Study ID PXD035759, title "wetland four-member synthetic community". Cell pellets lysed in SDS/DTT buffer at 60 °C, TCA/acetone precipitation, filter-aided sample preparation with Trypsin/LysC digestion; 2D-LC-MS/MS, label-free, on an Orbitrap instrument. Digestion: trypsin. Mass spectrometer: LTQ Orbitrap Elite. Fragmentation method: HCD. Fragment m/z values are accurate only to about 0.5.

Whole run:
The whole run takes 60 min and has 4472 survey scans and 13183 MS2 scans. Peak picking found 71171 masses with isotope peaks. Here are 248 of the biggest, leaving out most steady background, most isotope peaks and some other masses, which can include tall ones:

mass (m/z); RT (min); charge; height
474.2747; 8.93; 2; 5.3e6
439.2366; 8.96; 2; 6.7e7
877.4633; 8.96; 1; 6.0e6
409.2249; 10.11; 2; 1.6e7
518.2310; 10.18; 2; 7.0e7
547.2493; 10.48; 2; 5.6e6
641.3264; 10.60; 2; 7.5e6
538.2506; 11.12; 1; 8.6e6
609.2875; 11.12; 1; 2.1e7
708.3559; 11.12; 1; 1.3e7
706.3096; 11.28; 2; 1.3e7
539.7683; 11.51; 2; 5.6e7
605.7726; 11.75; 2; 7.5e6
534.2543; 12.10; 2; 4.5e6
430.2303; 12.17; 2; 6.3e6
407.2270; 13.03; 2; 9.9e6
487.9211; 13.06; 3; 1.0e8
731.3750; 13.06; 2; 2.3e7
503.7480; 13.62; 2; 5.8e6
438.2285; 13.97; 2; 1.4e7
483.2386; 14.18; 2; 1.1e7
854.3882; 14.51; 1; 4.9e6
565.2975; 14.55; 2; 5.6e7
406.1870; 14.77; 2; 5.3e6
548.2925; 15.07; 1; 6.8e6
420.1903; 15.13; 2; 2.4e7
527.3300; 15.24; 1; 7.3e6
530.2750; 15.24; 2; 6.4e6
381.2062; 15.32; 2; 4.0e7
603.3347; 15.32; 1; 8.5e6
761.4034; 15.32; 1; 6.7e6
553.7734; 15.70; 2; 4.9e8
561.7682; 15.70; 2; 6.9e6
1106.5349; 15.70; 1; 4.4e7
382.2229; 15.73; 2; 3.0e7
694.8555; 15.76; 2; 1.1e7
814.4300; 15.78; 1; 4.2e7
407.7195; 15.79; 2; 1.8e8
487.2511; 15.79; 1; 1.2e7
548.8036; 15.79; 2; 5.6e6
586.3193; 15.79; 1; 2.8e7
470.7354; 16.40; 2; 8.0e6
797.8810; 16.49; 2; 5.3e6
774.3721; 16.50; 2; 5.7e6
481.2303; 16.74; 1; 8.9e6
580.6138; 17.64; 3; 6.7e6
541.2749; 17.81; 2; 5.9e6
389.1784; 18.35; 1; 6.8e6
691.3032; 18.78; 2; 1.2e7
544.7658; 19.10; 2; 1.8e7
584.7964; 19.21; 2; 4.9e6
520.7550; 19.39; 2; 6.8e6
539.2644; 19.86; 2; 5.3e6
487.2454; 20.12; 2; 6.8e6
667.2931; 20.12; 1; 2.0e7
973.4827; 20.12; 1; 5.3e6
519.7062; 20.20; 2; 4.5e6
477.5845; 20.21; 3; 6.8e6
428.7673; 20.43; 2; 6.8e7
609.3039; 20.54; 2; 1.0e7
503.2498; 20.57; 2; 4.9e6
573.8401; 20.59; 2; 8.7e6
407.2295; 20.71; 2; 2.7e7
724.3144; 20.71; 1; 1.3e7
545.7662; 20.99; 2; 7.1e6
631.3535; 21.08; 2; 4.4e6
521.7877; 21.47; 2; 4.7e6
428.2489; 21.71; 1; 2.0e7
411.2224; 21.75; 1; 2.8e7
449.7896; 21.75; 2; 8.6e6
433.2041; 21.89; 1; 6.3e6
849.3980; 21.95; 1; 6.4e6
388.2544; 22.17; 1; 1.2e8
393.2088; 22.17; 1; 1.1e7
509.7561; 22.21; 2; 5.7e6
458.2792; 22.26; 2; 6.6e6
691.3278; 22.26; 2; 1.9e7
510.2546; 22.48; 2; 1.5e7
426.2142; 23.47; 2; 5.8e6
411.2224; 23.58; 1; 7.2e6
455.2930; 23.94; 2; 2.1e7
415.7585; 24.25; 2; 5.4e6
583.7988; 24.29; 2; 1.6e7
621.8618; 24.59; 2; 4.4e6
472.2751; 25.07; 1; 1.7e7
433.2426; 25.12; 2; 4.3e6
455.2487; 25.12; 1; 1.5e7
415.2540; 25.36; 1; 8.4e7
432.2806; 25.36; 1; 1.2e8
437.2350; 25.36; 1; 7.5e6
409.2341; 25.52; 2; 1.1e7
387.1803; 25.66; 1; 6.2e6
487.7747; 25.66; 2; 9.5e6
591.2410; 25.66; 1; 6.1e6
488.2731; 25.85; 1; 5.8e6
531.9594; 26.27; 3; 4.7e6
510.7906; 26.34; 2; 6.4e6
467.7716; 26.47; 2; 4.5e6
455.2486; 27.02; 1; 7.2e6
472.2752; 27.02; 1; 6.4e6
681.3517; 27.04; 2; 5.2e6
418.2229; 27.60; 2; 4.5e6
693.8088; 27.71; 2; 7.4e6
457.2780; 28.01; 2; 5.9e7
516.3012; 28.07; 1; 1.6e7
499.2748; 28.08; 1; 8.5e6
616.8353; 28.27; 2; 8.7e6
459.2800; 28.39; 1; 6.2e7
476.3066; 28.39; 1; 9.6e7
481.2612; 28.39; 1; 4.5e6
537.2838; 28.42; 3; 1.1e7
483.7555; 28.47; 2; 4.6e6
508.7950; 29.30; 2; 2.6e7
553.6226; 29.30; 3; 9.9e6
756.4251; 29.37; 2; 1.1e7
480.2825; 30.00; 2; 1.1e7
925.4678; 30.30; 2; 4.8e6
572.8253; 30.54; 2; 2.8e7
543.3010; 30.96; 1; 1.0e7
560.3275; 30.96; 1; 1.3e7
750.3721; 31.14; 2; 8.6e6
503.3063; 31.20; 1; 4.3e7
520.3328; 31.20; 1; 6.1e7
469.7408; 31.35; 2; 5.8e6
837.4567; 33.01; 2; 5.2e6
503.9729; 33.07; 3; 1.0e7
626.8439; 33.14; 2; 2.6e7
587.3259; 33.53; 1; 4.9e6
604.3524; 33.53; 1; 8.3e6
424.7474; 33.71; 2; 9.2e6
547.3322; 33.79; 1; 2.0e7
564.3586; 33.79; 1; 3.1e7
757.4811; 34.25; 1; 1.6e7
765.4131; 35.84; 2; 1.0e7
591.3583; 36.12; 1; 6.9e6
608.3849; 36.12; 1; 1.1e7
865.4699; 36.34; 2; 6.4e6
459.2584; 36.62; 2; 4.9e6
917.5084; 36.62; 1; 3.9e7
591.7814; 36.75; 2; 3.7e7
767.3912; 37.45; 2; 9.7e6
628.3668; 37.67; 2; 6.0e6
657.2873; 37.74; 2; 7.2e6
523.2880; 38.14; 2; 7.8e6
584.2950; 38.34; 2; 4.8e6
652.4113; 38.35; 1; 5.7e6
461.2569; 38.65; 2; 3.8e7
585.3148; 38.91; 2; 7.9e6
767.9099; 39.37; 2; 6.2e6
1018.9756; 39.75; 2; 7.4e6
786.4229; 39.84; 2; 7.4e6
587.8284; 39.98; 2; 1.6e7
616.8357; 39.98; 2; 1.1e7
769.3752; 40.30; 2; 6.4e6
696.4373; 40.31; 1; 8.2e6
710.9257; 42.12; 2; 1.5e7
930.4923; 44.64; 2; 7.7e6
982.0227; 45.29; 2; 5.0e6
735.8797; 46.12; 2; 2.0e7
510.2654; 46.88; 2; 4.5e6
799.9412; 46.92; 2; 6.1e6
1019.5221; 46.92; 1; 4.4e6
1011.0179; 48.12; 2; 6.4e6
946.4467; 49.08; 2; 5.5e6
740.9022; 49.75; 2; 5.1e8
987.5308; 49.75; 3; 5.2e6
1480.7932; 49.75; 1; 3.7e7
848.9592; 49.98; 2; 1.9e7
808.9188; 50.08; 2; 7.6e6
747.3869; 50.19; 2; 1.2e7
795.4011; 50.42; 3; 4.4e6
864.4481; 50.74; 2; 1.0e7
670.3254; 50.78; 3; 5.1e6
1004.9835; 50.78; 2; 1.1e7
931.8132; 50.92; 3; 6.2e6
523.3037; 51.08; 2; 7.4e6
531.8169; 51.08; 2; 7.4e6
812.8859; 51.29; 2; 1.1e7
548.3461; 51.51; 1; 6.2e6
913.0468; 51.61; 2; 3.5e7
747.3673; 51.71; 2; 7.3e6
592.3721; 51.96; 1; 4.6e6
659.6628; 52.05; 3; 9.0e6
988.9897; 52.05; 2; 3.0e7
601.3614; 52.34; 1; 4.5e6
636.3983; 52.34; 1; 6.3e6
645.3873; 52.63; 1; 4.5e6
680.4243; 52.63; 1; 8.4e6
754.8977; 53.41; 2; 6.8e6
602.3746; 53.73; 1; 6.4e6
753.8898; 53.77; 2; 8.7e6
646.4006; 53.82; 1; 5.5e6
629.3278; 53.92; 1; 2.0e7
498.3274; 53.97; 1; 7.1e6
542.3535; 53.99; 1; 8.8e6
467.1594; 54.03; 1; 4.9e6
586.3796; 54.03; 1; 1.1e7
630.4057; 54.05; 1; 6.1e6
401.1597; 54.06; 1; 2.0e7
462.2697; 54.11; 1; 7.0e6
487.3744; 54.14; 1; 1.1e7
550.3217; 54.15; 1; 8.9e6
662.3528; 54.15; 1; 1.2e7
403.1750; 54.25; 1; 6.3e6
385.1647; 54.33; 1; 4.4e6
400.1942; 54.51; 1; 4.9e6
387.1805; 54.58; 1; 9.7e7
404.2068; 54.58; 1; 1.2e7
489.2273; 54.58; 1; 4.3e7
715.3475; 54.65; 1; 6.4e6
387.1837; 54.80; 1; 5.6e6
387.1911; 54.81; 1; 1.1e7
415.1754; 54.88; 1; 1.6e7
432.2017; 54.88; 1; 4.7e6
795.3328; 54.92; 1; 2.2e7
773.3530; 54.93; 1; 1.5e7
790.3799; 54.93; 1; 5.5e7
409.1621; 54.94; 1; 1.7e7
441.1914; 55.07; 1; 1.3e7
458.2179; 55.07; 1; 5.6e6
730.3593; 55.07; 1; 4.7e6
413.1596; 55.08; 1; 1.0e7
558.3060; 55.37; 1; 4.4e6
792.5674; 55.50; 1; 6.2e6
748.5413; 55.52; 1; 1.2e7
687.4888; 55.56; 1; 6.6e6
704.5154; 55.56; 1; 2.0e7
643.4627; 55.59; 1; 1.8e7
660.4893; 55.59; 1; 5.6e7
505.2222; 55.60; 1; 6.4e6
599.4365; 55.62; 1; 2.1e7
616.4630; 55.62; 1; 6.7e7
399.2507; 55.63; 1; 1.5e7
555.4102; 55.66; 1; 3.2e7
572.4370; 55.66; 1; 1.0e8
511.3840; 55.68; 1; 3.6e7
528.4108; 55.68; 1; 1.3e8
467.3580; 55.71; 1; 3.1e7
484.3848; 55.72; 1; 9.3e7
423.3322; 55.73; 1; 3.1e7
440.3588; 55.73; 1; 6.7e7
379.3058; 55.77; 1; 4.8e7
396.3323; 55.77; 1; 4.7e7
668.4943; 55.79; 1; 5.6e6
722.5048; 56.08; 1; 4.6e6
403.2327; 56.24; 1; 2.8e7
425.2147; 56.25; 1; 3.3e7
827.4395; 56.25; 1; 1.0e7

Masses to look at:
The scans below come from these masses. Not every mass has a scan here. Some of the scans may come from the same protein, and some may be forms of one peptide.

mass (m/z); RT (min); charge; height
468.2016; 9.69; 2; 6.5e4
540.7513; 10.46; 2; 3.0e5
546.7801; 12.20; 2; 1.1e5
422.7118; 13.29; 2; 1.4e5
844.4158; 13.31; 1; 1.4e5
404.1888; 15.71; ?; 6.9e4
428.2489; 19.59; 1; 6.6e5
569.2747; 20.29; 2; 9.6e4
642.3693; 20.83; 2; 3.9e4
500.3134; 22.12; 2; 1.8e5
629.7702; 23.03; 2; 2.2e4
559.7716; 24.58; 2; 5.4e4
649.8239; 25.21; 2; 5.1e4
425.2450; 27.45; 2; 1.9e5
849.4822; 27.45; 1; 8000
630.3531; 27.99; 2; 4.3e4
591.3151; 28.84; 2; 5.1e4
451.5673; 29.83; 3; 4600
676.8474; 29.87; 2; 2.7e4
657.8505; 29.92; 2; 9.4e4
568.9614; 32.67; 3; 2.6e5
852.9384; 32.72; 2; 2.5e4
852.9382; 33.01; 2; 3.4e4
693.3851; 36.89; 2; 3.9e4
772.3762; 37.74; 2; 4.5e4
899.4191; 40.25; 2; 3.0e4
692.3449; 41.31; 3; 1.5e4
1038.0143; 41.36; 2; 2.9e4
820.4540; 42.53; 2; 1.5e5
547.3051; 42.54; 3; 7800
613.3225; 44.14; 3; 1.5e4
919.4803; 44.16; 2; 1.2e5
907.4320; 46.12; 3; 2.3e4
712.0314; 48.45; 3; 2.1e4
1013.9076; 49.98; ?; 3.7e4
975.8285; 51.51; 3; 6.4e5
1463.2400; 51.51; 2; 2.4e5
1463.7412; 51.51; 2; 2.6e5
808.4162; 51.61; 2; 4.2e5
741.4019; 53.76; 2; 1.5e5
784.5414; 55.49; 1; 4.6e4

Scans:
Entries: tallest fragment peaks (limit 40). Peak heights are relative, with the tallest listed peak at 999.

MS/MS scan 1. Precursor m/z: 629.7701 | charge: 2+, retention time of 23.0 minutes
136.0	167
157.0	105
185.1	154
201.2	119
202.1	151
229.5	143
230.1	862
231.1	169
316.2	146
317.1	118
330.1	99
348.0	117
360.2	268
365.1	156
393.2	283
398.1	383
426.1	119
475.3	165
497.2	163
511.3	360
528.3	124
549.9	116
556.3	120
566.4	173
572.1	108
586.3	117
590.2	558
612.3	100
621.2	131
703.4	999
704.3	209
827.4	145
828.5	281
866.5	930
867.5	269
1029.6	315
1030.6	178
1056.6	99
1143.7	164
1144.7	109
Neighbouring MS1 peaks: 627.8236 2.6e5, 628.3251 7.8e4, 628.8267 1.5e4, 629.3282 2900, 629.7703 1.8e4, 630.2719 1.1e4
Fragment annotation: 360.2 y3 +QGR | 475.3 y4 +D | 590.2 y5 +D | 703.4 y6 +I | 866.5 y7 +Y | 1029.6 y8 +Y | 1143.7 y9 +N | 230.1 b2 +DN | 393.2 b3 +Y | 556.3 b4 +Y | 202.1 a2 | 365.1 a3 | 528.3 a4 | 136.0 imm. Y | 704.3 y6 isotope | 867.5 y7 isotope | 1030.6 y8 isotope | 1144.7 y9 isotope
Likeliest peptide: DNYYIDDQGR, probability 0.99

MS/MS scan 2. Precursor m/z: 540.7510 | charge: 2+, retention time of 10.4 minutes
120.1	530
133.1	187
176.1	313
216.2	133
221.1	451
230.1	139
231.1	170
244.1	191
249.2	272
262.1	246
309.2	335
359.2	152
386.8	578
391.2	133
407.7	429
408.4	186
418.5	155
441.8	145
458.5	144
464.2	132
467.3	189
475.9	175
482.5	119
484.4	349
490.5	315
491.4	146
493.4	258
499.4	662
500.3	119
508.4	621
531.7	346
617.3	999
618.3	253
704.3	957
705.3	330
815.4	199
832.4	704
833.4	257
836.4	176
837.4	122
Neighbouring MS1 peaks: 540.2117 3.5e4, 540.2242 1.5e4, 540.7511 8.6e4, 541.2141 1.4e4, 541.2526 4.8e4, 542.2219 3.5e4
Fragment annotation: 262.1 y2 +SR | 391.2 y3 +E | 617.3 y5 +PE | 309.2 y5++ | 704.3 y6 +S | 832.4 y7 +Q | 467.3 y8++ +T | 249.2 b2 +FT | 464.2 b4 +QS | 244.1 y2-H2O | 815.4 y7-NH3 | 231.1 b2-H2O | 359.2 b3-H2O | 221.1 a2 | 531.7 p-H2O++ | 618.3 y5 isotope | 705.3 y6 isotope | 833.4 y7 isotope
Likeliest peptide: FTQSPEESR, probability 0.99

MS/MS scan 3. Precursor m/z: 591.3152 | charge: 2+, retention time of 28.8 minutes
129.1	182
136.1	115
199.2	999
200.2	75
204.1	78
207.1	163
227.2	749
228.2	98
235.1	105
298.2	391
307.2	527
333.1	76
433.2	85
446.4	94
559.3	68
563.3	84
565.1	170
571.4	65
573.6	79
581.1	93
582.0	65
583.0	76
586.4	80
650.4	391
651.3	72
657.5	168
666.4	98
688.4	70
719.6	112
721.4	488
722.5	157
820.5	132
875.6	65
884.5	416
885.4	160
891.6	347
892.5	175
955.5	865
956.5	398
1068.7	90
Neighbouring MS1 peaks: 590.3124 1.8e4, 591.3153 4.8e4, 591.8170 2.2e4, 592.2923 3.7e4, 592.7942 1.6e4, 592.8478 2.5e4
Fragment annotation: 204.1 y2 +GK | 333.1 y3 +E | 446.4 y4 +L | 650.4 y6 +GM[Oxidation] | 721.4 y7 +A | 884.5 y8 +Y | 955.5 y9 +A | 1068.7 y10 +L | 227.2 b2 +LL | 298.2 b3 +A | 129.1 y1-H2O | 571.4 b6-H2O | 199.2 a2 | 136.1 imm. Y | 651.3 y6 isotope | 722.5 y7 isotope | 885.4 y8 isotope | 956.5 y9 isotope
Likeliest peptide: LLAYAGM[Oxidation]LEGK, probability 0.99

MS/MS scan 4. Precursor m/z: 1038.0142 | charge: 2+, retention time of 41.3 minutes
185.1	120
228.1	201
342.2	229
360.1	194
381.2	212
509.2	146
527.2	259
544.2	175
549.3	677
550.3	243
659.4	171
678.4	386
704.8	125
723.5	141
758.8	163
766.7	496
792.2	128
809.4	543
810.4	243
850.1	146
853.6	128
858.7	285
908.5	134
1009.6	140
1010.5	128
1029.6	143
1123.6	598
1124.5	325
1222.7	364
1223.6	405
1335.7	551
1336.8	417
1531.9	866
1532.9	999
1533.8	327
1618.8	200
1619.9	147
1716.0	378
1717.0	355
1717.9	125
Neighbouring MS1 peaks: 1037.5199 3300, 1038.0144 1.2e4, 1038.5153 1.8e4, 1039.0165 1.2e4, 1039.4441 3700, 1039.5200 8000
Fragment annotation: 549.3 y4 | 678.4 y5 +E | 809.4 y6 +M | 908.5 y7 +V | 1009.6 y8 +T | 1123.6 y9 +N | 1222.7 y10 +V | 1335.7 y11 +L | 1531.9 y13 +PV | 766.7 y13++ | 1618.8 y14 +S | 1716.0 y15 +P | 858.7 y15++ | 360.1 b4 | 544.2 b6 +PS | 853.6 b9 +PVL | 659.4 y11-H2O++ | 228.1 b3-H2O | 342.2 b4-H2O | 527.2 b6-NH3 | 723.5 b8-NH3 | 550.3 y4 isotope | 810.4 y6 isotope | 1124.5 y9 isotope | 1336.8 y11 isotope | 1532.9 y13 isotope | 1619.9 y14 isotope | 1717.0 y15 isotope
Likeliest peptide: SGTNPSPVLVNTVMEPYNR, probability 0.99

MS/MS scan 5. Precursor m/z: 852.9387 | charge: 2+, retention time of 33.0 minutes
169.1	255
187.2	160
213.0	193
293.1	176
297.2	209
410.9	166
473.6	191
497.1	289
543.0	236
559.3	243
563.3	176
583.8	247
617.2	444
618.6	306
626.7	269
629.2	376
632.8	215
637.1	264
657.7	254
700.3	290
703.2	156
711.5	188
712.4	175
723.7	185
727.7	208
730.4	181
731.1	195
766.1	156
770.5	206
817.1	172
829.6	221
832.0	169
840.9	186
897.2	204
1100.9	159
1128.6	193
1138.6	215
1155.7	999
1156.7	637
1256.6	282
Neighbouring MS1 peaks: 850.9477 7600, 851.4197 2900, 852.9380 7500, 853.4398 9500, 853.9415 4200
Fragment annotation: 617.2 y5 | 730.4 y6 +L | 829.6 y7 +V | 1155.7 y11 | 1256.6 y12 +T | 629.2 y12++ | 1138.6 y11-NH3 | 700.3 b7-H2O | 766.1 b15++ or y14-H2O++ | 1156.7 y11 isotope
Likeliest peptide: GVYETPAGTVLYAAHR, probability 0.90

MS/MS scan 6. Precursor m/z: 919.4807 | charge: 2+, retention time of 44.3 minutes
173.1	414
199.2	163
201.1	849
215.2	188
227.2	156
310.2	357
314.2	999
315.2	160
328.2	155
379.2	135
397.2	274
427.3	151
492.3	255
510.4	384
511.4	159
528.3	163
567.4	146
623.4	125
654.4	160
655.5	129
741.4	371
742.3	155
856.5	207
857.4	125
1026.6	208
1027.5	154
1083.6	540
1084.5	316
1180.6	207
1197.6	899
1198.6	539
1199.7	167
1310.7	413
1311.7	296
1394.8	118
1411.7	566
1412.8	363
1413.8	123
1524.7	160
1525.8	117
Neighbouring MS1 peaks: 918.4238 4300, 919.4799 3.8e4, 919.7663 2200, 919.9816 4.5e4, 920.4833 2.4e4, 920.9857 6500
Fragment annotation: 310.2 y2 +YK | 567.4 y4 +QE | 654.4 y5 +S | 741.4 y6 +S | 856.5 y7 +D | 1026.6 y9 +GL | 1083.6 y10 +G | 1197.6 y11 +N | 1310.7 y12 +I | 1411.7 y13 +T | 1524.7 y14 +L | 201.1 b2 +SI | 314.2 b3 +L | 427.3 b4 +L | 528.3 b5 +T | 1180.6 y11-NH3 | 1394.8 y13-NH3 | 510.4 b5-H2O | 623.4 b6-H2O | 173.1 a2 | 511.4 b5-H2O isotope | 742.3 y6 isotope | 857.4 y7 isotope | 1027.5 y9 isotope | 1084.5 y10 isotope | 1198.6 y11 isotope | 1311.7 y12 isotope | 1412.8 y13 isotope | 1525.8 y14 isotope
Likeliest peptide: SILLTINGGLDSSQEYK, probability 0.99

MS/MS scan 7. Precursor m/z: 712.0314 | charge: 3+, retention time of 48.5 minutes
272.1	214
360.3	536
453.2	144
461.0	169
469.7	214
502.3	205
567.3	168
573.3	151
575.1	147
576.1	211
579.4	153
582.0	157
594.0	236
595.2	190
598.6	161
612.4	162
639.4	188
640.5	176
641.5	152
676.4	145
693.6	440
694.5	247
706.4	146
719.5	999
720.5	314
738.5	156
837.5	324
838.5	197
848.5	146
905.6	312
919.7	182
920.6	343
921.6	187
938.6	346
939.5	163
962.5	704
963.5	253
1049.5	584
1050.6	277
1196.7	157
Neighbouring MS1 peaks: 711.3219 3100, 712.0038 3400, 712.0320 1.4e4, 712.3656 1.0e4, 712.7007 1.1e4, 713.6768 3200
Fragment annotation: 719.5 y6 | 360.3 y6++ | 848.5 y7 +E | 905.6 y8 +G | 962.5 y9 +G | 1049.5 y10 +S | 1196.7 y11 +F | 738.5 b7 | 837.5 b8 +V | 938.6 b9 +T | 920.6 b9-H2O | 453.2 b4 or y8++ | 706.4 p-H2O+++ | 720.5 y6 isotope | 838.5 b8 isotope | 939.5 b9 isotope | 963.5 y9 isotope | 1050.6 y10 isotope
Likeliest peptide: KNPLLDGVTFSGGEPFEQAK, probability 0.90

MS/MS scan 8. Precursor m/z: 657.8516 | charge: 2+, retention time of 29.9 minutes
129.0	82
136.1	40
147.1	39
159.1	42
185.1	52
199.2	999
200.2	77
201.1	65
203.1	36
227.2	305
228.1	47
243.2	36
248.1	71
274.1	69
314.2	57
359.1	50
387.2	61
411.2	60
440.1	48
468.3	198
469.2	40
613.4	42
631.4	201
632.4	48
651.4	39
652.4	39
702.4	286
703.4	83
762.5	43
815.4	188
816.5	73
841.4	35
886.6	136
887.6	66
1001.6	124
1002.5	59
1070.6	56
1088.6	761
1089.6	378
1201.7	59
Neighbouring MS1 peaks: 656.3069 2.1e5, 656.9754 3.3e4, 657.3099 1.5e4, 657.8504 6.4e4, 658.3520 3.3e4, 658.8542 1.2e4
Fragment annotation: 147.1 y1 +K | 248.1 y2 +T | 468.3 y4 +GY | 631.4 y5 +Y | 702.4 y6 +A | 815.4 y7 +I | 886.6 y8 +A | 1001.6 y9 +D | 1088.6 y10 +S | 1201.7 y11 +I | 227.2 b2 +II | 314.2 b3 +S | 613.4 b6 +DAI | 129.0 y1-H2O | 1070.6 y10-H2O | 199.2 a2 | 136.1 imm. Y | 469.2 y4 isotope | 632.4 y5 isotope | 703.4 y6 isotope | 816.5 y7 isotope | 887.6 y8 isotope | 1002.5 y9 isotope | 1089.6 y10 isotope
Likeliest peptide: IISDAIAYGYTK, probability 0.99

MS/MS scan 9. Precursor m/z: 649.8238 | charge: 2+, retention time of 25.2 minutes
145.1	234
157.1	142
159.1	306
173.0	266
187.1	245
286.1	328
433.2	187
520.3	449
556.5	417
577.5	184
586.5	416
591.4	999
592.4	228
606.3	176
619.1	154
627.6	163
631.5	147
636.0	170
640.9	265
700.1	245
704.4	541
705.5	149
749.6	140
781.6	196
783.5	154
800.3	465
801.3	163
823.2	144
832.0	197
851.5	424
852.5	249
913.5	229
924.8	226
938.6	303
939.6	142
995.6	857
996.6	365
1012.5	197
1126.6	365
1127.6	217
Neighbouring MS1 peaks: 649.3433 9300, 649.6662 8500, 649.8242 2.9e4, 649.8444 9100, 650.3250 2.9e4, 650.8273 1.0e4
Fragment annotation: 433.2 y4 | 520.3 y5 +S | 591.4 y6 +A | 704.4 y7 +I | 851.5 y8 +F | 938.6 y9 +S | 995.6 y10 +G | 1126.6 y11 +M | 173.0 b2 +AT | 286.1 b3-H2O | 145.1 a2 | 640.9 p-H2O++ | 592.4 y6 isotope | 705.5 y7 isotope | 852.5 y8 isotope | 939.6 y9 isotope | 996.6 y10 isotope | 1127.6 y11 isotope
Likeliest peptide: ATMGSFIASSQAK, probability 0.99

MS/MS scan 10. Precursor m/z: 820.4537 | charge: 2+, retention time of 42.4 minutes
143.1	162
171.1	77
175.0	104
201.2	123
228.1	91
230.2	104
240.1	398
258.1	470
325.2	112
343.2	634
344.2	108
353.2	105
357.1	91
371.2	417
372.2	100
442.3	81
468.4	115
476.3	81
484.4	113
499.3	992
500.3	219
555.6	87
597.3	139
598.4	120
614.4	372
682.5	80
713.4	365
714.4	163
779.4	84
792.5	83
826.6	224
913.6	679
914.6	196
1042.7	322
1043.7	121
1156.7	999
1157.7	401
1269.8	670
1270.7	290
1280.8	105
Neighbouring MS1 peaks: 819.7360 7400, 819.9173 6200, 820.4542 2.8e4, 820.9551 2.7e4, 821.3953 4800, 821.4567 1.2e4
Fragment annotation: 175.0 y1 +R | 442.3 y4 +PGI | 499.3 y5 +G | 614.4 y6 +D | 713.4 y7 +V | 826.6 y8 +I | 913.6 y9 +S | 1042.7 y10 +E | 1156.7 y11 +N | 1269.8 y12 +I | 201.2 b2 +IS | 258.1 b3 +G | 371.2 b4 +I | 484.4 b5 +I | 598.4 b6 +N | 597.3 y6-NH3 | 240.1 b3-H2O | 353.2 b4-H2O | 230.2 a3 | 343.2 a4 | 372.2 b4 isotope | 500.3 y5 isotope | 714.4 y7 isotope | 914.6 y9 isotope | 1043.7 y10 isotope | 1157.7 y11 isotope | 1270.7 y12 isotope
Likeliest peptide: ISGIINESIVDGPGIR, probability 0.99

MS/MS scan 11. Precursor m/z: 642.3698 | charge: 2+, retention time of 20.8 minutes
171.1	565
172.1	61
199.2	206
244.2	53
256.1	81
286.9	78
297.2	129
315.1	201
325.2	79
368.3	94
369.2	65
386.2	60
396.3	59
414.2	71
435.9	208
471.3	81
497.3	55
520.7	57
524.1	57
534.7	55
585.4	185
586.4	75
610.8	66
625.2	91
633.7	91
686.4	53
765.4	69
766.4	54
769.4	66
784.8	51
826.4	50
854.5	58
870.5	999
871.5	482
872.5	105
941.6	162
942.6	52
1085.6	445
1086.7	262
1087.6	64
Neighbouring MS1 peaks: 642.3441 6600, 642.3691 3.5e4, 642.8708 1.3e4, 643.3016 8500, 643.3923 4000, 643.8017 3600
Fragment annotation: 585.4 y5 | 686.4 y6 +T | 870.5 y8 +PS | 435.9 y8++ | 941.6 y9 +A | 1085.6 y11 +GS | 199.2 b2 +VV | 256.1 b3 +G | 414.2 b5 +SA | 325.2 b4-H2O | 396.3 b5-H2O | 171.1 a2 | 315.1 a4 | 386.2 a5 | 471.3 y4-NH3 or y9++ | 633.7 p-H2O++ | 586.4 y5 isotope | 871.5 y8 isotope | 942.6 y9 isotope | 1086.7 y11 isotope
Likeliest peptide: VVGSAPSTPVITR, probability 0.99

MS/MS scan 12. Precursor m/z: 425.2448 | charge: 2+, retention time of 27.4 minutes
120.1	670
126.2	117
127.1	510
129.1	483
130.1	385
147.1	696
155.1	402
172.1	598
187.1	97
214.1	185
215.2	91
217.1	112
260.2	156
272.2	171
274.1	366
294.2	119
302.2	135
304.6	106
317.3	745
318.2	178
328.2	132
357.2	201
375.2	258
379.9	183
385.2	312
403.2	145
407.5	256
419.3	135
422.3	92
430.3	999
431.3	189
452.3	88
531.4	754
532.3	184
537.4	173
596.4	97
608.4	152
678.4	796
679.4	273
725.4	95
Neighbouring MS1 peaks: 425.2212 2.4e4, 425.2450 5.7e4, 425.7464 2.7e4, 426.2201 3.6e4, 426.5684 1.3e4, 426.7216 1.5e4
Fragment annotation: 147.1 y1 +K | 260.2 y2 +I | 317.3 y3 +G | 430.3 y4 +L | 531.4 y5 +T | 678.4 y6 +F | 172.1 b2 +GN | 129.1 y1-H2O | 155.1 b2-NH3 | 302.2 b3-NH3 | 403.2 b4-NH3 | 120.1 imm. F | 431.3 y4 isotope | 532.3 y5 isotope | 679.4 y6 isotope
Likeliest peptide: GNFTLGIK, probability 0.99

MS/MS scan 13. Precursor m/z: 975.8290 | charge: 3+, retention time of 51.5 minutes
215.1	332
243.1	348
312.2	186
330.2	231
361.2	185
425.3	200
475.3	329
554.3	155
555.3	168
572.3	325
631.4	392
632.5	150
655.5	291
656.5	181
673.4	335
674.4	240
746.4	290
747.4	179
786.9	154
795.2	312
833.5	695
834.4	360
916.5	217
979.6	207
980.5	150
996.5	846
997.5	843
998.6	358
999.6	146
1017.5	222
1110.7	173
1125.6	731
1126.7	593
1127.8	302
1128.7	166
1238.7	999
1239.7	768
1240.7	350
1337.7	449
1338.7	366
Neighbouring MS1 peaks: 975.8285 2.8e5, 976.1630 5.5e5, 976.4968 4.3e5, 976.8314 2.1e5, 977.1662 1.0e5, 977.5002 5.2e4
Fragment annotation: 361.2 y3 +TIK | 475.3 y4 +N | 631.4 y6 +GV | 746.4 y7 +D | 833.5 y8 +S | 996.5 y9 +Y | 1125.6 y10 +E | 1238.7 y11 +L | 1337.7 y12 +V | 243.1 b2 +EL | 330.2 b3 +S | 572.3 b5 +LE | 673.4 b6 +T | 1110.7 b10 | 795.2 b14++ | 312.2 b3-H2O | 425.3 b4-H2O | 554.3 b5-H2O | 555.3 b5-NH3 | 979.6 b9-H2O | 215.1 a2 | 632.5 y6 isotope | 747.4 y7 isotope | 834.4 y8 isotope | 1126.7 y10 isotope | 1239.7 y11 isotope | 1338.7 y12 isotope
Likeliest peptide: ELSLETPNILNSNYVLEYSDGVNTIK, probability 0.99

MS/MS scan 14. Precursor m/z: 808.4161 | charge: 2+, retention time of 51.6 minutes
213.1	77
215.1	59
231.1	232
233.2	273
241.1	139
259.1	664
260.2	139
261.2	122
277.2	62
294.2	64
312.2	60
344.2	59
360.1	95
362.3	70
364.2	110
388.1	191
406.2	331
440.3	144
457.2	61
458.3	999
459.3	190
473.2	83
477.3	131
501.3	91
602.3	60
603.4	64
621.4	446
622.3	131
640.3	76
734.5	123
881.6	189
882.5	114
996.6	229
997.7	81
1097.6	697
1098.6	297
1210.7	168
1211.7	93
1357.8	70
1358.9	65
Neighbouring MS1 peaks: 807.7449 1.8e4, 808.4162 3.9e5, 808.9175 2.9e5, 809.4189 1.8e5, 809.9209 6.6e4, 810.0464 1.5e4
Fragment annotation: 260.2 y2 +LK | 458.3 y4 +PT | 621.4 y5 +Y | 734.5 y6 +I | 881.6 y7 +F | 996.6 y8 +D | 1097.6 y9 +T | 1210.7 y10 +I | 1357.8 y11 +F | 259.1 b2 +EE | 406.2 b3 +F | 344.2 y3-NH3 | 440.3 y4-H2O | 603.4 y5-H2O | 241.1 b2-H2O | 388.1 b3-H2O | 501.3 b4-H2O | 602.3 b5-H2O | 231.1 a2 | 459.3 y4 isotope | 622.3 y5 isotope | 997.7 y8 isotope | 1098.6 y9 isotope | 1211.7 y10 isotope | 1358.9 y11 isotope
Likeliest peptide: EEFITDFIYPTLK, probability 0.99

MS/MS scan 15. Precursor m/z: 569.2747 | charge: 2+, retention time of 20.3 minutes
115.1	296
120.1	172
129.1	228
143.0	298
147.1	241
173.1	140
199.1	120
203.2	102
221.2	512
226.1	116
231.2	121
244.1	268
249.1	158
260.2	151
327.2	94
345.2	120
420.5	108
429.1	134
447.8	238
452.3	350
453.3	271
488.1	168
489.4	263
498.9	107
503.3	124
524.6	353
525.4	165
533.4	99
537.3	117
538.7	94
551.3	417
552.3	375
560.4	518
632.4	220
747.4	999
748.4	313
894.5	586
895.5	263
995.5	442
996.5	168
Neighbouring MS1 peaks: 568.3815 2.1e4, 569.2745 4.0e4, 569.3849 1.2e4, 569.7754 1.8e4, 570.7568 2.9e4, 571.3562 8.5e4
Fragment annotation: 147.1 y1 +K | 260.2 y2 +I | 503.3 y4 +NE | 632.4 y5 +E | 747.4 y6 +D | 894.5 y7 +F | 447.8 y7++ | 995.5 y8 +T | 143.0 b2 +AA | 244.1 b3 +T | 129.1 y1-H2O | 489.4 y8-H2O++ | 226.1 b3-H2O | 115.1 a2 | 560.4 p-H2O++ | 120.1 imm. F | 748.4 y6 isotope | 895.5 y7 isotope | 996.5 y8 isotope
Likeliest peptide: AATFDENEIK, probability 0.99

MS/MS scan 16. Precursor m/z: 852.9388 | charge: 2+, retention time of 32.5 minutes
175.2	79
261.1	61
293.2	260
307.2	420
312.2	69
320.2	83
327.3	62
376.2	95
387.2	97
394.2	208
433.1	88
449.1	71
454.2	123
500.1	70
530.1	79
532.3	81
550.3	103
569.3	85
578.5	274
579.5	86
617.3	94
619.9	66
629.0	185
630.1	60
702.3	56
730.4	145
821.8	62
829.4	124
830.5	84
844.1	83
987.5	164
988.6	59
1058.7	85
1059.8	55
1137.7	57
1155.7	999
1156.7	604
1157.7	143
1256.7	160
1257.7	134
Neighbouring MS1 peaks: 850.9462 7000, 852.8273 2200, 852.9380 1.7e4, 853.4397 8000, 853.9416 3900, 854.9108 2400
Same precursor as scan 5 and at about the same time. The peaks in common include scan 5's y5, y6, y7, y11, y12 and y12++.
Fragment annotation: 175.2 y1 +R | 312.2 y2 +H | 454.2 y4 +AA | 617.3 y5 +Y | 730.4 y6 +L | 829.4 y7 +V | 987.5 y9 +GT | 1058.7 y10 +A | 530.1 y10++ | 1155.7 y11 +P | 578.5 y11++ | 1256.7 y12 +T | 629.0 y12++ | 320.2 b3 +GVY | 449.1 b4 +E | 550.3 b5 +T | 1137.7 y11-H2O | 619.9 y12-H2O++ | 532.3 b5-H2O | 844.1 p-H2O++ | 830.5 y7 isotope | 988.6 y9 isotope | 1059.8 y10 isotope | 1156.7 y11 isotope | 1257.7 y12 isotope
Likeliest peptide: GVYETPAGTVLYAAHR, probability 0.99

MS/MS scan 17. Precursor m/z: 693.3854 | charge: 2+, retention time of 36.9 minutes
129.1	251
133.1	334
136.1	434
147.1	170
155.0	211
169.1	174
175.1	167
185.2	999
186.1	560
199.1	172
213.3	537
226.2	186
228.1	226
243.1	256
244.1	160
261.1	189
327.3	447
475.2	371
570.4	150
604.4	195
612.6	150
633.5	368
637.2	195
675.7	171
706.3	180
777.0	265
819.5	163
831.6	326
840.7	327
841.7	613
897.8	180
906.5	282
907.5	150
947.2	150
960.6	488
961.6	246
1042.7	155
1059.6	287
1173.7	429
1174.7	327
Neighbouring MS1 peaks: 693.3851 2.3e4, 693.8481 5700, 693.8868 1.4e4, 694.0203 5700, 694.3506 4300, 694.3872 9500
Fragment annotation: 147.1 y1 +K | 261.1 y2 +N | 475.2 y4 +TL | 604.4 y5 +E | 831.6 y7 +NL | 960.6 y8 +E | 1059.6 y9 +V | 1173.7 y10 +N | 213.3 b2 +VL | 327.3 b3 +N | 129.1 y1-H2O | 243.1 y2-H2O | 185.2 a2 | 961.6 y8 isotope | 1174.7 y10 isotope
Likeliest peptide: VLNVENLETLNK, probability 0.99

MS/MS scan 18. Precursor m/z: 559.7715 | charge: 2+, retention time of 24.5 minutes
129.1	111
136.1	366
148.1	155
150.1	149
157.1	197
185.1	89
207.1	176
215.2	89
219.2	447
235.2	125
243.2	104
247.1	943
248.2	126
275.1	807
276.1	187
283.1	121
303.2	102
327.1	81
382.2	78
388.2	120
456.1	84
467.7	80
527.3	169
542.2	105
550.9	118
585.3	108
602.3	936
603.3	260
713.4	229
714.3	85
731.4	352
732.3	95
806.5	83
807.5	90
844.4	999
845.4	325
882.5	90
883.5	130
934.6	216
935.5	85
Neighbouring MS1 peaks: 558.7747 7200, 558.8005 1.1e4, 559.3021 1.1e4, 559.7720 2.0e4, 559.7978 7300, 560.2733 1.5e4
Fragment annotation: -
Likeliest peptide: unassigned

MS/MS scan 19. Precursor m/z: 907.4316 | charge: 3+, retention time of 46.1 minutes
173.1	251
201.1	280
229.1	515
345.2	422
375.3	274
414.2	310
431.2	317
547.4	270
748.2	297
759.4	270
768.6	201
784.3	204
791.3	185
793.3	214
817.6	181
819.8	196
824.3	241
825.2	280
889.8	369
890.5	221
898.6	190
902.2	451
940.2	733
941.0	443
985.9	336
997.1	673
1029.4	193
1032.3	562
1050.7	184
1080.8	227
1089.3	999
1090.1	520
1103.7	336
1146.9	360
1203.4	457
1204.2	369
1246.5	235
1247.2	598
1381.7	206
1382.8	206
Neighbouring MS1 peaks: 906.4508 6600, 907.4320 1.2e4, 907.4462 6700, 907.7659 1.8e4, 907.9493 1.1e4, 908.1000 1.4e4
Fragment annotation: 345.2 y3 +PTK | 173.1 y3++ | 547.4 y5 +SD | 1050.7 y10 | 889.8 y17++ | 940.2 y18++ +T | 1032.3 y20++ +AI | 1089.3 y21++ +N | 1203.4 y23++ +DI | 1246.5 y24++ +S | 229.1 b2 +NN | 431.2 b4 +SD | 890.5 y8-H2O | 414.2 b4-NH3 | 201.1 a2 | 824.3 y16++ or b8-H2O
Likeliest peptide: NNSDINAITMGSLTTHAAFVDSDPTK, probability 0.90

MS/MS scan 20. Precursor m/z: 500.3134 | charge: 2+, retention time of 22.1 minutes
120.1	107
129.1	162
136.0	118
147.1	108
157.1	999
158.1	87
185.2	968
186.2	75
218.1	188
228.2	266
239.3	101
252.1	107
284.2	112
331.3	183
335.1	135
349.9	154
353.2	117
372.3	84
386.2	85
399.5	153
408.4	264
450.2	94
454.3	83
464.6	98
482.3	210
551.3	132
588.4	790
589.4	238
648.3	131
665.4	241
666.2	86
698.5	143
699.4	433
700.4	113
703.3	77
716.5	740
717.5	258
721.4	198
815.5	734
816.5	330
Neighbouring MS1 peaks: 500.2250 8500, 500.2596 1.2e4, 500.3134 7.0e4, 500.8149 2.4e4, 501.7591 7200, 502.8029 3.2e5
Fragment annotation: 147.1 y1 +K | 218.1 y2 +A | 331.3 y3 +I | 588.4 y6 +SGI | 716.5 y7 +Q | 815.5 y8 +V | 408.4 y8++ | 185.2 b2 +AL | 284.2 b3 +V | 129.1 y1-H2O | 699.4 y7-NH3 | 482.3 b5-NH3 | 157.1 a2 | 589.4 y6 isotope | 700.4 y7-NH3 isotope | 717.5 y7 isotope | 816.5 y8 isotope
Likeliest peptide: ALVQSGIIAK, probability 0.99

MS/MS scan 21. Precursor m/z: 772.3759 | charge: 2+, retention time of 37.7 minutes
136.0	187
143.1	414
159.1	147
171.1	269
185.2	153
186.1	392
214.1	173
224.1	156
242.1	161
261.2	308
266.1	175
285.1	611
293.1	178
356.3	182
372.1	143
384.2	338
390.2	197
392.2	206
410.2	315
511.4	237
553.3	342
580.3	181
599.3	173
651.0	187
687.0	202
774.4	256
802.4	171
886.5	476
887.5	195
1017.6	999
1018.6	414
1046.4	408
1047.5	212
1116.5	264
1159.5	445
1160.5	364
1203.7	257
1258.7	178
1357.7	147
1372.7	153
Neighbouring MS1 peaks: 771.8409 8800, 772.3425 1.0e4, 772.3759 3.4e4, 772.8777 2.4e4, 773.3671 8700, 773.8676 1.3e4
Fragment annotation: 261.2 y2 +NK | 390.2 y3 +E | 553.3 y4 +Y | 886.5 y7 +LGY | 1017.6 y8 +M | 1116.5 y9 +V | 1203.7 y10 +S | 651.0 y11++ +P | 1357.7 y12 +G | 372.1 y3-H2O | 410.2 b5-H2O | 159.1 a2 | 136.0 imm. Y | 887.5 y7 isotope | 1018.6 y8 isotope
Likeliest peptide: VSGPSVMLGYYENK, probability 0.99

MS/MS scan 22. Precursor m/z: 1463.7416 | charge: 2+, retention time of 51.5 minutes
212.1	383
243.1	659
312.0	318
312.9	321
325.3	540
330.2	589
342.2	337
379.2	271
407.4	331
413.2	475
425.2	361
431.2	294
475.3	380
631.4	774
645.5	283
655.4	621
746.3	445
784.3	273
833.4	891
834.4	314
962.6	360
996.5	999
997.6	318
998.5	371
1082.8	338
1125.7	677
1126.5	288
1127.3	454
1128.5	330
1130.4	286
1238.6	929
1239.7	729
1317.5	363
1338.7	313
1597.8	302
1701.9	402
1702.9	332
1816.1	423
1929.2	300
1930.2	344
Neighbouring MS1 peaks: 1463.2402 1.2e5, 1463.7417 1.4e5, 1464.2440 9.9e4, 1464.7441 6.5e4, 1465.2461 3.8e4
Fragment annotation: 475.3 y4 | 631.4 y6 +GV | 746.3 y7 +D | 833.4 y8 +S | 996.5 y9 +Y | 1125.7 y10 +E | 1238.6 y11 +L | 1701.9 y15 | 1127.3 y20++ | 243.1 b2 +EL | 330.2 b3 +S | 425.2 b4-H2O | 655.4 b6-H2O | 645.5 a6 | 834.4 y8 isotope | 1126.5 y10 isotope | 1239.7 y11 isotope | 1702.9 y15 isotope
Likeliest peptide: ELSLETPNILNSNYVLEYSDGVNTIK via the M+1 peak, probability 0.99

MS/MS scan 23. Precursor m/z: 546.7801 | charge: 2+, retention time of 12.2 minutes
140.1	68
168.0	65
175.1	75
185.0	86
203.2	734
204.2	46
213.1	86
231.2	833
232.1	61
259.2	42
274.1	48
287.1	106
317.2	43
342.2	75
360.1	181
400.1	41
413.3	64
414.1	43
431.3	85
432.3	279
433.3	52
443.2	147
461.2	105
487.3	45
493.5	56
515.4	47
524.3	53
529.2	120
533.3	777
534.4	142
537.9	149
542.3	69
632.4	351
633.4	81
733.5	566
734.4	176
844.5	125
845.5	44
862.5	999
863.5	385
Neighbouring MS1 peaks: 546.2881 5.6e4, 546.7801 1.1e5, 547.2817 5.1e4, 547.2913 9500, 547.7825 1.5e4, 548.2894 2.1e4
Fragment annotation: 175.1 y1 +R | 274.1 y2 +V | 432.3 y4 +GT | 533.3 y5 +T | 632.4 y6 +V | 733.5 y7 +T | 862.5 y8 +E | 231.2 b2 +TQ[Deamidated] | 360.1 b3 +E | 461.2 b4 +T | 515.4 y5-H2O | 844.5 y8-H2O | 487.3 y9-H2O++ | 213.1 b2-H2O | 342.2 b3-H2O | 443.2 b4-H2O | 542.3 b5-H2O | 203.2 a2 | 537.9 p-H2O++ | 534.4 y5 isotope | 633.4 y6 isotope | 734.4 y7 isotope | 863.5 y8 isotope
Likeliest peptide: TQ[Deamidated]ETVTGTVR, probability 0.98

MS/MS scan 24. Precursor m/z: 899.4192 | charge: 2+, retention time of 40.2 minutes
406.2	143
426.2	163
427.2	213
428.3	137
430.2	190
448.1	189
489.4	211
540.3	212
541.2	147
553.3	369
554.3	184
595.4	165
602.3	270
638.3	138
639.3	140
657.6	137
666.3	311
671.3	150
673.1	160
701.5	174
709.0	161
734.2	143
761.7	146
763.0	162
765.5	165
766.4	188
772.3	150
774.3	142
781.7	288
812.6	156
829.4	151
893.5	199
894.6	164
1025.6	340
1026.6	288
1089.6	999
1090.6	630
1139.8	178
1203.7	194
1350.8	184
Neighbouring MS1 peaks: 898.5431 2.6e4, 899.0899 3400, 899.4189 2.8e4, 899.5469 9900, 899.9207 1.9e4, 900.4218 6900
Fragment annotation: 406.2 y4 | 553.3 y5 +M[Oxidation] | 666.3 y6 +I | 765.5 y7 +V | 893.5 y8 +Q | 1089.6 y10 +PV | 1203.7 y11 +N | 602.3 y11++ | 1350.8 y12 +F | 812.6 y15++ +GSE | 448.1 b5 | 595.4 b6 +F | 430.2 b5-H2O | 1090.6 y10 isotope
Likeliest peptide: SSGSEFNPVQVIM[Oxidation]GSDK, probability 0.99

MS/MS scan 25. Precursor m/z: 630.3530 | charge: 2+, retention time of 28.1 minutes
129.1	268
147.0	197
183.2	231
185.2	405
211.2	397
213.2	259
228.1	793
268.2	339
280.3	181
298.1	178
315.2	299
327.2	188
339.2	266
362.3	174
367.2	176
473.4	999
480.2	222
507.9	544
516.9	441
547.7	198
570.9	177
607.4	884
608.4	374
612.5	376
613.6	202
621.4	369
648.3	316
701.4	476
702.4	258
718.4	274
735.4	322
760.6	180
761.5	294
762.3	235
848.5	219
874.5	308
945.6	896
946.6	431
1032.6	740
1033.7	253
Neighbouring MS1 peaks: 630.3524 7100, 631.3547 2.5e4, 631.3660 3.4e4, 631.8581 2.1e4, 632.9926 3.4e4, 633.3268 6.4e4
Fragment annotation: 147.0 y1 +K | 607.4 y5 | 735.4 y6 +Q | 848.5 y7 +I | 945.6 y8 +P | 473.4 y8++ | 1032.6 y9 +S | 516.9 y9++ | 228.1 b2 +LN | 315.2 b3 +S | 129.1 y1-H2O | 718.4 y6-NH3 | 211.2 b2-NH3 | 298.1 b3-NH3 | 621.4 p-H2O++ | 608.4 y5 isotope | 946.6 y8 isotope | 1033.7 y9 isotope
Likeliest peptide: LNSPIQPYTVK, probability 0.99

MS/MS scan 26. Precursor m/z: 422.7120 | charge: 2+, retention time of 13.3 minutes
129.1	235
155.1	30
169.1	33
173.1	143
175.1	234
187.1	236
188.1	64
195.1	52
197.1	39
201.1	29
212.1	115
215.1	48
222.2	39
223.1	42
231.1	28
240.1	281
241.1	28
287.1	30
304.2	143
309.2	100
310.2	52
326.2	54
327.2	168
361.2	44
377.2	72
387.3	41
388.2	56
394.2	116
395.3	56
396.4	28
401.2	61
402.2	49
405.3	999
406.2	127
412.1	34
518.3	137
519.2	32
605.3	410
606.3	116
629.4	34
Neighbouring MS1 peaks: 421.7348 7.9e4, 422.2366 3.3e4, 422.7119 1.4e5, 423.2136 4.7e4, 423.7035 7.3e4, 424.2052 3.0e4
Fragment annotation: 175.1 y1 +R | 304.2 y2 +E | 405.3 y3 +T | 518.3 y4 +I | 605.3 y5 +S | 240.1 b2 +[Gln->pyro-Glu]-QQ | 327.2 b3 +S | 287.1 y2-NH3 | 387.3 y3-H2O | 388.2 y3-NH3 | 222.2 b2-H2O | 223.1 b2-NH3 | 309.2 b3-H2O | 212.1 a2 | 406.2 y3 isotope | 519.2 y4 isotope | 606.3 y5 isotope
Likeliest peptide: [Gln->pyro-Glu]-QQSITER, probability 0.99

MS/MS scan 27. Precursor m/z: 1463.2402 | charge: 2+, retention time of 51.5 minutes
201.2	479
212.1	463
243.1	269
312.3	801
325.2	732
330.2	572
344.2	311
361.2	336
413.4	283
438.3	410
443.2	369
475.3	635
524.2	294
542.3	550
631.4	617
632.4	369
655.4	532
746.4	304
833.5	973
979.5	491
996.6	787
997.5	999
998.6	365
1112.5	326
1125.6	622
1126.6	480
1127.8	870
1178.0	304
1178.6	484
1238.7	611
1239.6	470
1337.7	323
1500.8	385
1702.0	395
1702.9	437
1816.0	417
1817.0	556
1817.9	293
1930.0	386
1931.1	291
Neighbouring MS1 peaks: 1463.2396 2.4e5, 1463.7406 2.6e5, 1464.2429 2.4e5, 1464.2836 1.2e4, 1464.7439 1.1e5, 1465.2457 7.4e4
The same neutral mass as scan 13, at another charge and at about the same time. The peaks in common include scan 13's y4, y6, y7, y8, y9, y10, y11 and y12.
Fragment annotation: 361.2 y3 +TIK | 475.3 y4 +N | 631.4 y6 +GV | 746.4 y7 +D | 833.5 y8 +S | 996.6 y9 +Y | 1125.6 y10 +E | 1238.7 y11 +L | 1337.7 y12 +V | 1500.8 y13 +Y | 1702.0 y15 +SN | 1816.0 y16 +N | 1178.0 y21++ | 243.1 b2 +EL | 330.2 b3 +S | 443.2 b4 +L | 997.5 b9 | 1930.0 b17 | 312.3 b3-H2O | 655.4 b6-H2O | 979.5 b9-H2O or y9-NH3 | 998.6 b9 isotope | 1126.6 y10 isotope | 1239.6 y11 isotope | 1702.9 y15 isotope | 1817.0 y16 isotope | 1931.1 b17 isotope
Likeliest peptide: ELSLETPNILNSNYVLEYSDGVNTIK, probability 0.99

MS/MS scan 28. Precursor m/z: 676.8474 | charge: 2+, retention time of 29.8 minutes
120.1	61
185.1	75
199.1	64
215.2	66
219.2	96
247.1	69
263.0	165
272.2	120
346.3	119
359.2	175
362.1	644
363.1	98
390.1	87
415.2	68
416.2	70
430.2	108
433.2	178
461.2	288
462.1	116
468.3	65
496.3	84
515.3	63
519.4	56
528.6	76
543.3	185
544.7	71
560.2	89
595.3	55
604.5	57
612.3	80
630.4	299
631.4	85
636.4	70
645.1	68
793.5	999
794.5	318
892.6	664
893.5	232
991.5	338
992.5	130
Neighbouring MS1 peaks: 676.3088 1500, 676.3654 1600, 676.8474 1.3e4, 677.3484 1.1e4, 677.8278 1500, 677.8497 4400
Fragment annotation: 272.2 y2 +PR | 359.2 y3 +S | 430.2 y4 +A | 543.3 y5 +L | 630.4 y6 +S | 793.5 y7 +Y | 892.6 y8 +V | 991.5 y9 +V | 496.3 y9++ | 215.2 b2 +VD | 362.1 b3 +M[Oxidation] | 461.2 b4 +V | 560.2 b5 +V | 612.3 y6-H2O | 433.2 a4 | 363.1 b3 isotope | 462.1 b4 isotope | 631.4 y6 isotope | 794.5 y7 isotope | 893.5 y8 isotope | 992.5 y9 isotope
Likeliest peptide: VDM[Oxidation]VVYSLASPR, probability 0.99

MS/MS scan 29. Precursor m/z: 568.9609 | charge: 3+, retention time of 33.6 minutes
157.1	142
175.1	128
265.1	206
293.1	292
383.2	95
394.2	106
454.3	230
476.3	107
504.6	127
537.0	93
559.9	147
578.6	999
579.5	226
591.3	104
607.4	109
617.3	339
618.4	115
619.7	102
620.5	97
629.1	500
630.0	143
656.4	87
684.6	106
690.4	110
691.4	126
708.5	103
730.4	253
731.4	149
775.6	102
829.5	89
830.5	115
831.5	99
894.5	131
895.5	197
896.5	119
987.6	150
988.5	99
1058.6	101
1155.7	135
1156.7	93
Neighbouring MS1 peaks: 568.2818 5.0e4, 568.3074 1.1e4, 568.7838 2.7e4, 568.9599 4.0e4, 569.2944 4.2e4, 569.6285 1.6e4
The same neutral mass as scan 5, in a different charge state. The peaks in common include that scan's y5, y6, y7, y11 and y12++.
Fragment annotation: 175.1 y1 +R | 383.2 y3 +AH | 454.3 y4 +A | 617.3 y5 +Y | 730.4 y6 +L | 829.5 y7 +V | 987.6 y9 +GT | 1058.6 y10 +A | 1155.7 y11 +P | 578.6 y11++ | 629.1 y12++ +T | 157.1 b2 or y1-H2O | 618.4 y5 isotope | 731.4 y6 isotope | 988.5 y9 isotope | 1156.7 y11 isotope
Likeliest peptide: GVYETPAGTVLYAAHR, probability 0.99

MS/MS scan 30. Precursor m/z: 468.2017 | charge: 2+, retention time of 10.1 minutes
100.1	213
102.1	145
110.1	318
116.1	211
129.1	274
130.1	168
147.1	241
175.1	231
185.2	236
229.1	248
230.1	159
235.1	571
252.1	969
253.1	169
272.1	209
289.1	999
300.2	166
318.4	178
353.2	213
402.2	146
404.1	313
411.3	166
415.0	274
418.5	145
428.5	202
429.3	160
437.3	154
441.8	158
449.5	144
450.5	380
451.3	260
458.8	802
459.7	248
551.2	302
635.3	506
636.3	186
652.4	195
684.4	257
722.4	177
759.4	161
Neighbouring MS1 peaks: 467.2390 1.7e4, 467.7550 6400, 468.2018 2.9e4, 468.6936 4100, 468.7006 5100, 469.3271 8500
Fragment annotation: -
Likeliest peptide: unknown

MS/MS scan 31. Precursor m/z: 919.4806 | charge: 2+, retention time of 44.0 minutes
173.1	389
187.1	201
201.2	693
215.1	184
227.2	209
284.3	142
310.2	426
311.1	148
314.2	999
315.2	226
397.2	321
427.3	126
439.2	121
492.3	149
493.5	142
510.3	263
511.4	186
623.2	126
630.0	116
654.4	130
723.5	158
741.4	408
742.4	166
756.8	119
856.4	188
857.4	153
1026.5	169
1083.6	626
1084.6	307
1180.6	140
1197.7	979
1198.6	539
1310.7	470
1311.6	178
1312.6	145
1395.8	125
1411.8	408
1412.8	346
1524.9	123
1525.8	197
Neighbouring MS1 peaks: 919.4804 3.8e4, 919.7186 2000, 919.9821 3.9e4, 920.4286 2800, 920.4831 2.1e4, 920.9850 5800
The same precursor as scan 6 and at about the same time. The peaks in common include scan 6's y6, y7, y9, y10, y11, y12, y13 and y14.
Fragment annotation: 310.2 y2 +YK | 439.2 y3 +E | 654.4 y5 +SQ | 741.4 y6 +S | 856.4 y7 +D | 1026.5 y9 +GL | 1083.6 y10 +G | 1197.7 y11 +N | 1310.7 y12 +I | 1411.8 y13 +T | 1524.9 y14 +L | 201.2 b2 +SI | 314.2 b3 +L | 427.3 b4 +L | 723.5 y6-H2O | 1180.6 y11-NH3 | 510.3 b5-H2O | 173.1 a2 | 742.4 y6 isotope | 1084.6 y10 isotope | 1198.6 y11 isotope | 1311.6 y12 isotope | 1412.8 y13 isotope
Likeliest peptide: SILLTINGGLDSSQEYK, probability 0.99

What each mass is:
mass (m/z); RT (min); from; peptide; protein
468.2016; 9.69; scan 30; no label; -
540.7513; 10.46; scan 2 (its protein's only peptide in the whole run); FTQSPEESR; RNA-metabolising metallo-beta-lactamase (B8I2W7) (rests on one peptide)
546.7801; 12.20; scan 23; TQ[Deamidated]ETVTGTVR; argG
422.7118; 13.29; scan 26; [Gln->pyro-Glu]-QQSITER; S-layer domain protein (B8I1Q0)
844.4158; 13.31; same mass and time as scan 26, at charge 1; [Gln->pyro-Glu]-QQSITER; S-layer domain protein (B8I1Q0)
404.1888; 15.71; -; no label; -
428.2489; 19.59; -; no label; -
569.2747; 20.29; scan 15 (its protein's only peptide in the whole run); AATFDENEIK; Nucleic acid binding OB-fold tRNA/helicase-type (B8I8Y3) (rests on one peptide)
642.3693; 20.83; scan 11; VVGSAPSTPVITR; S-layer domain protein (B8I7L0)
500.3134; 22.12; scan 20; ALVQSGIIAK; S-layer domain protein (B8I7L0)
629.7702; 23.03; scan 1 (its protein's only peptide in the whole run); DNYYIDDQGR; Polysaccharide deacetylase (B8I724) (rests on one peptide)
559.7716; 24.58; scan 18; no label; -
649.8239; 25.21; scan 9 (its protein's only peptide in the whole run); ATMGSFIASSQAK; psmB (rests on one peptide)
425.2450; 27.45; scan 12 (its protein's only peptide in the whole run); GNFTLGIK; rplE (rests on one peptide)
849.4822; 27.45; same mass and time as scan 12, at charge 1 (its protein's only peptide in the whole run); GNFTLGIK; rplE (rests on one peptide)
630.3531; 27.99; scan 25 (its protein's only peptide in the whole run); LNSPIQPYTVK; tmcAL (rests on one peptide)
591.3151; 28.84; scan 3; LLAYAGM[Oxidation]LEGK; Pyruvate ferredoxin/flavodoxin oxidoreductase (B8I6P6)
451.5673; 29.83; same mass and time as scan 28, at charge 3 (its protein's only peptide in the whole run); VDM[Oxidation]VVYSLASPR; fabV (rests on one peptide)
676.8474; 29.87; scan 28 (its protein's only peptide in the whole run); VDM[Oxidation]VVYSLASPR; fabV (rests on one peptide)
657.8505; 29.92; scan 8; IISDAIAYGYTK; Uncharacterized protein (B8I0E6)
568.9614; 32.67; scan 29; GVYETPAGTVLYAAHR; argG
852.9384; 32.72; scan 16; GVYETPAGTVLYAAHR; argG
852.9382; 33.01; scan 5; GVYETPAGTVLYAAHR; argG
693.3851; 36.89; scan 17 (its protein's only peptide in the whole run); VLNVENLETLNK; Malonyl CoA-acyl carrier protein transacylase (B8I7Q6) (rests on one peptide)
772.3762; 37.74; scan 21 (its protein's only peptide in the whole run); VSGPSVMLGYYENK; AMP-dependent synthetase and ligase (B8I635) (rests on one peptide)
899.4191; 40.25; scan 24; SSGSEFNPVQVIM[Oxidation]GSDK; S-layer domain protein (B8I1Q0)
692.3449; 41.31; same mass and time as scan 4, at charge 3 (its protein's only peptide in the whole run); SGTNPSPVLVNTVMEPYNR; Carbohydrate-binding module family 96 domain-containing protein (B8I1K3) (rests on one peptide)
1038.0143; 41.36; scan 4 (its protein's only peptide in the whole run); SGTNPSPVLVNTVMEPYNR; Carbohydrate-binding module family 96 domain-containing protein (B8I1K3) (rests on one peptide)
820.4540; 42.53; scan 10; ISGIINESIVDGPGIR; Anaerobic ribonucleoside-triphosphate reductase-activating protein (B8I7S5)
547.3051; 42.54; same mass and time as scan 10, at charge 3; ISGIINESIVDGPGIR; Anaerobic ribonucleoside-triphosphate reductase-activating protein (B8I7S5)
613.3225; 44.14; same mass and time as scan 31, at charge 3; SILLTINGGLDSSQEYK; S-layer domain protein (B8I1Q0)
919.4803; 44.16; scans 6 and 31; SILLTINGGLDSSQEYK; S-layer domain protein (B8I1Q0)
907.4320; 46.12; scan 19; NNSDINAITMGSLTTHAAFVDSDPTK; Uncharacterized protein (B8I0E6)
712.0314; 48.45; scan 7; KNPLLDGVTFSGGEPFEQAK; Anaerobic ribonucleoside-triphosphate reductase-activating protein (B8I7S5)
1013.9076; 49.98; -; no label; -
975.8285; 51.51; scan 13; ELSLETPNILNSNYVLEYSDGVNTIK; S-layer domain protein (B8I1Q0)
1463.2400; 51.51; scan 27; ELSLETPNILNSNYVLEYSDGVNTIK; S-layer domain protein (B8I1Q0)
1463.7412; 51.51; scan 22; ELSLETPNILNSNYVLEYSDGVNTIK via the M+1 peak; S-layer domain protein (B8I1Q0)
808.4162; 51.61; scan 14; EEFITDFIYPTLK; argG
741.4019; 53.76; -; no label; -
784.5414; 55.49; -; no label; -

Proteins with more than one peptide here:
- Scans 5, 14, 16, 23 and 29: 3 peptides of Argininosuccinate synthase (argG, B8I1A1). These scans cover residues 66-78, 272-287 and 333-342 of its 404 residues.
- Scans 6, 13, 22, 24, 26, 27 and 31: 4 peptides of S-layer domain protein (Ccel_3397, B8I1Q0). These scans cover residues 498-514, 526-532, 676-701 and 744-760 of its 760 residues.
- Scans 7 and 10: 2 peptides of Anaerobic ribonucleoside-triphosphate reductase-activating protein (Ccel_0703, B8I7S5). These scans cover residues 7-22 and 62-81 of its 169 residues.
- Scans 8 and 19: 2 peptides of Uncharacterized protein (Ccel_3182, B8I0E6). These scans cover residues 103-128 and 162-173 of its 236 residues.
- Scans 11 and 20: 2 peptides of S-layer domain protein (Ccel_2783, B8I7L0). These scans cover residues 105-114 and 962-974 of its 1154 residues.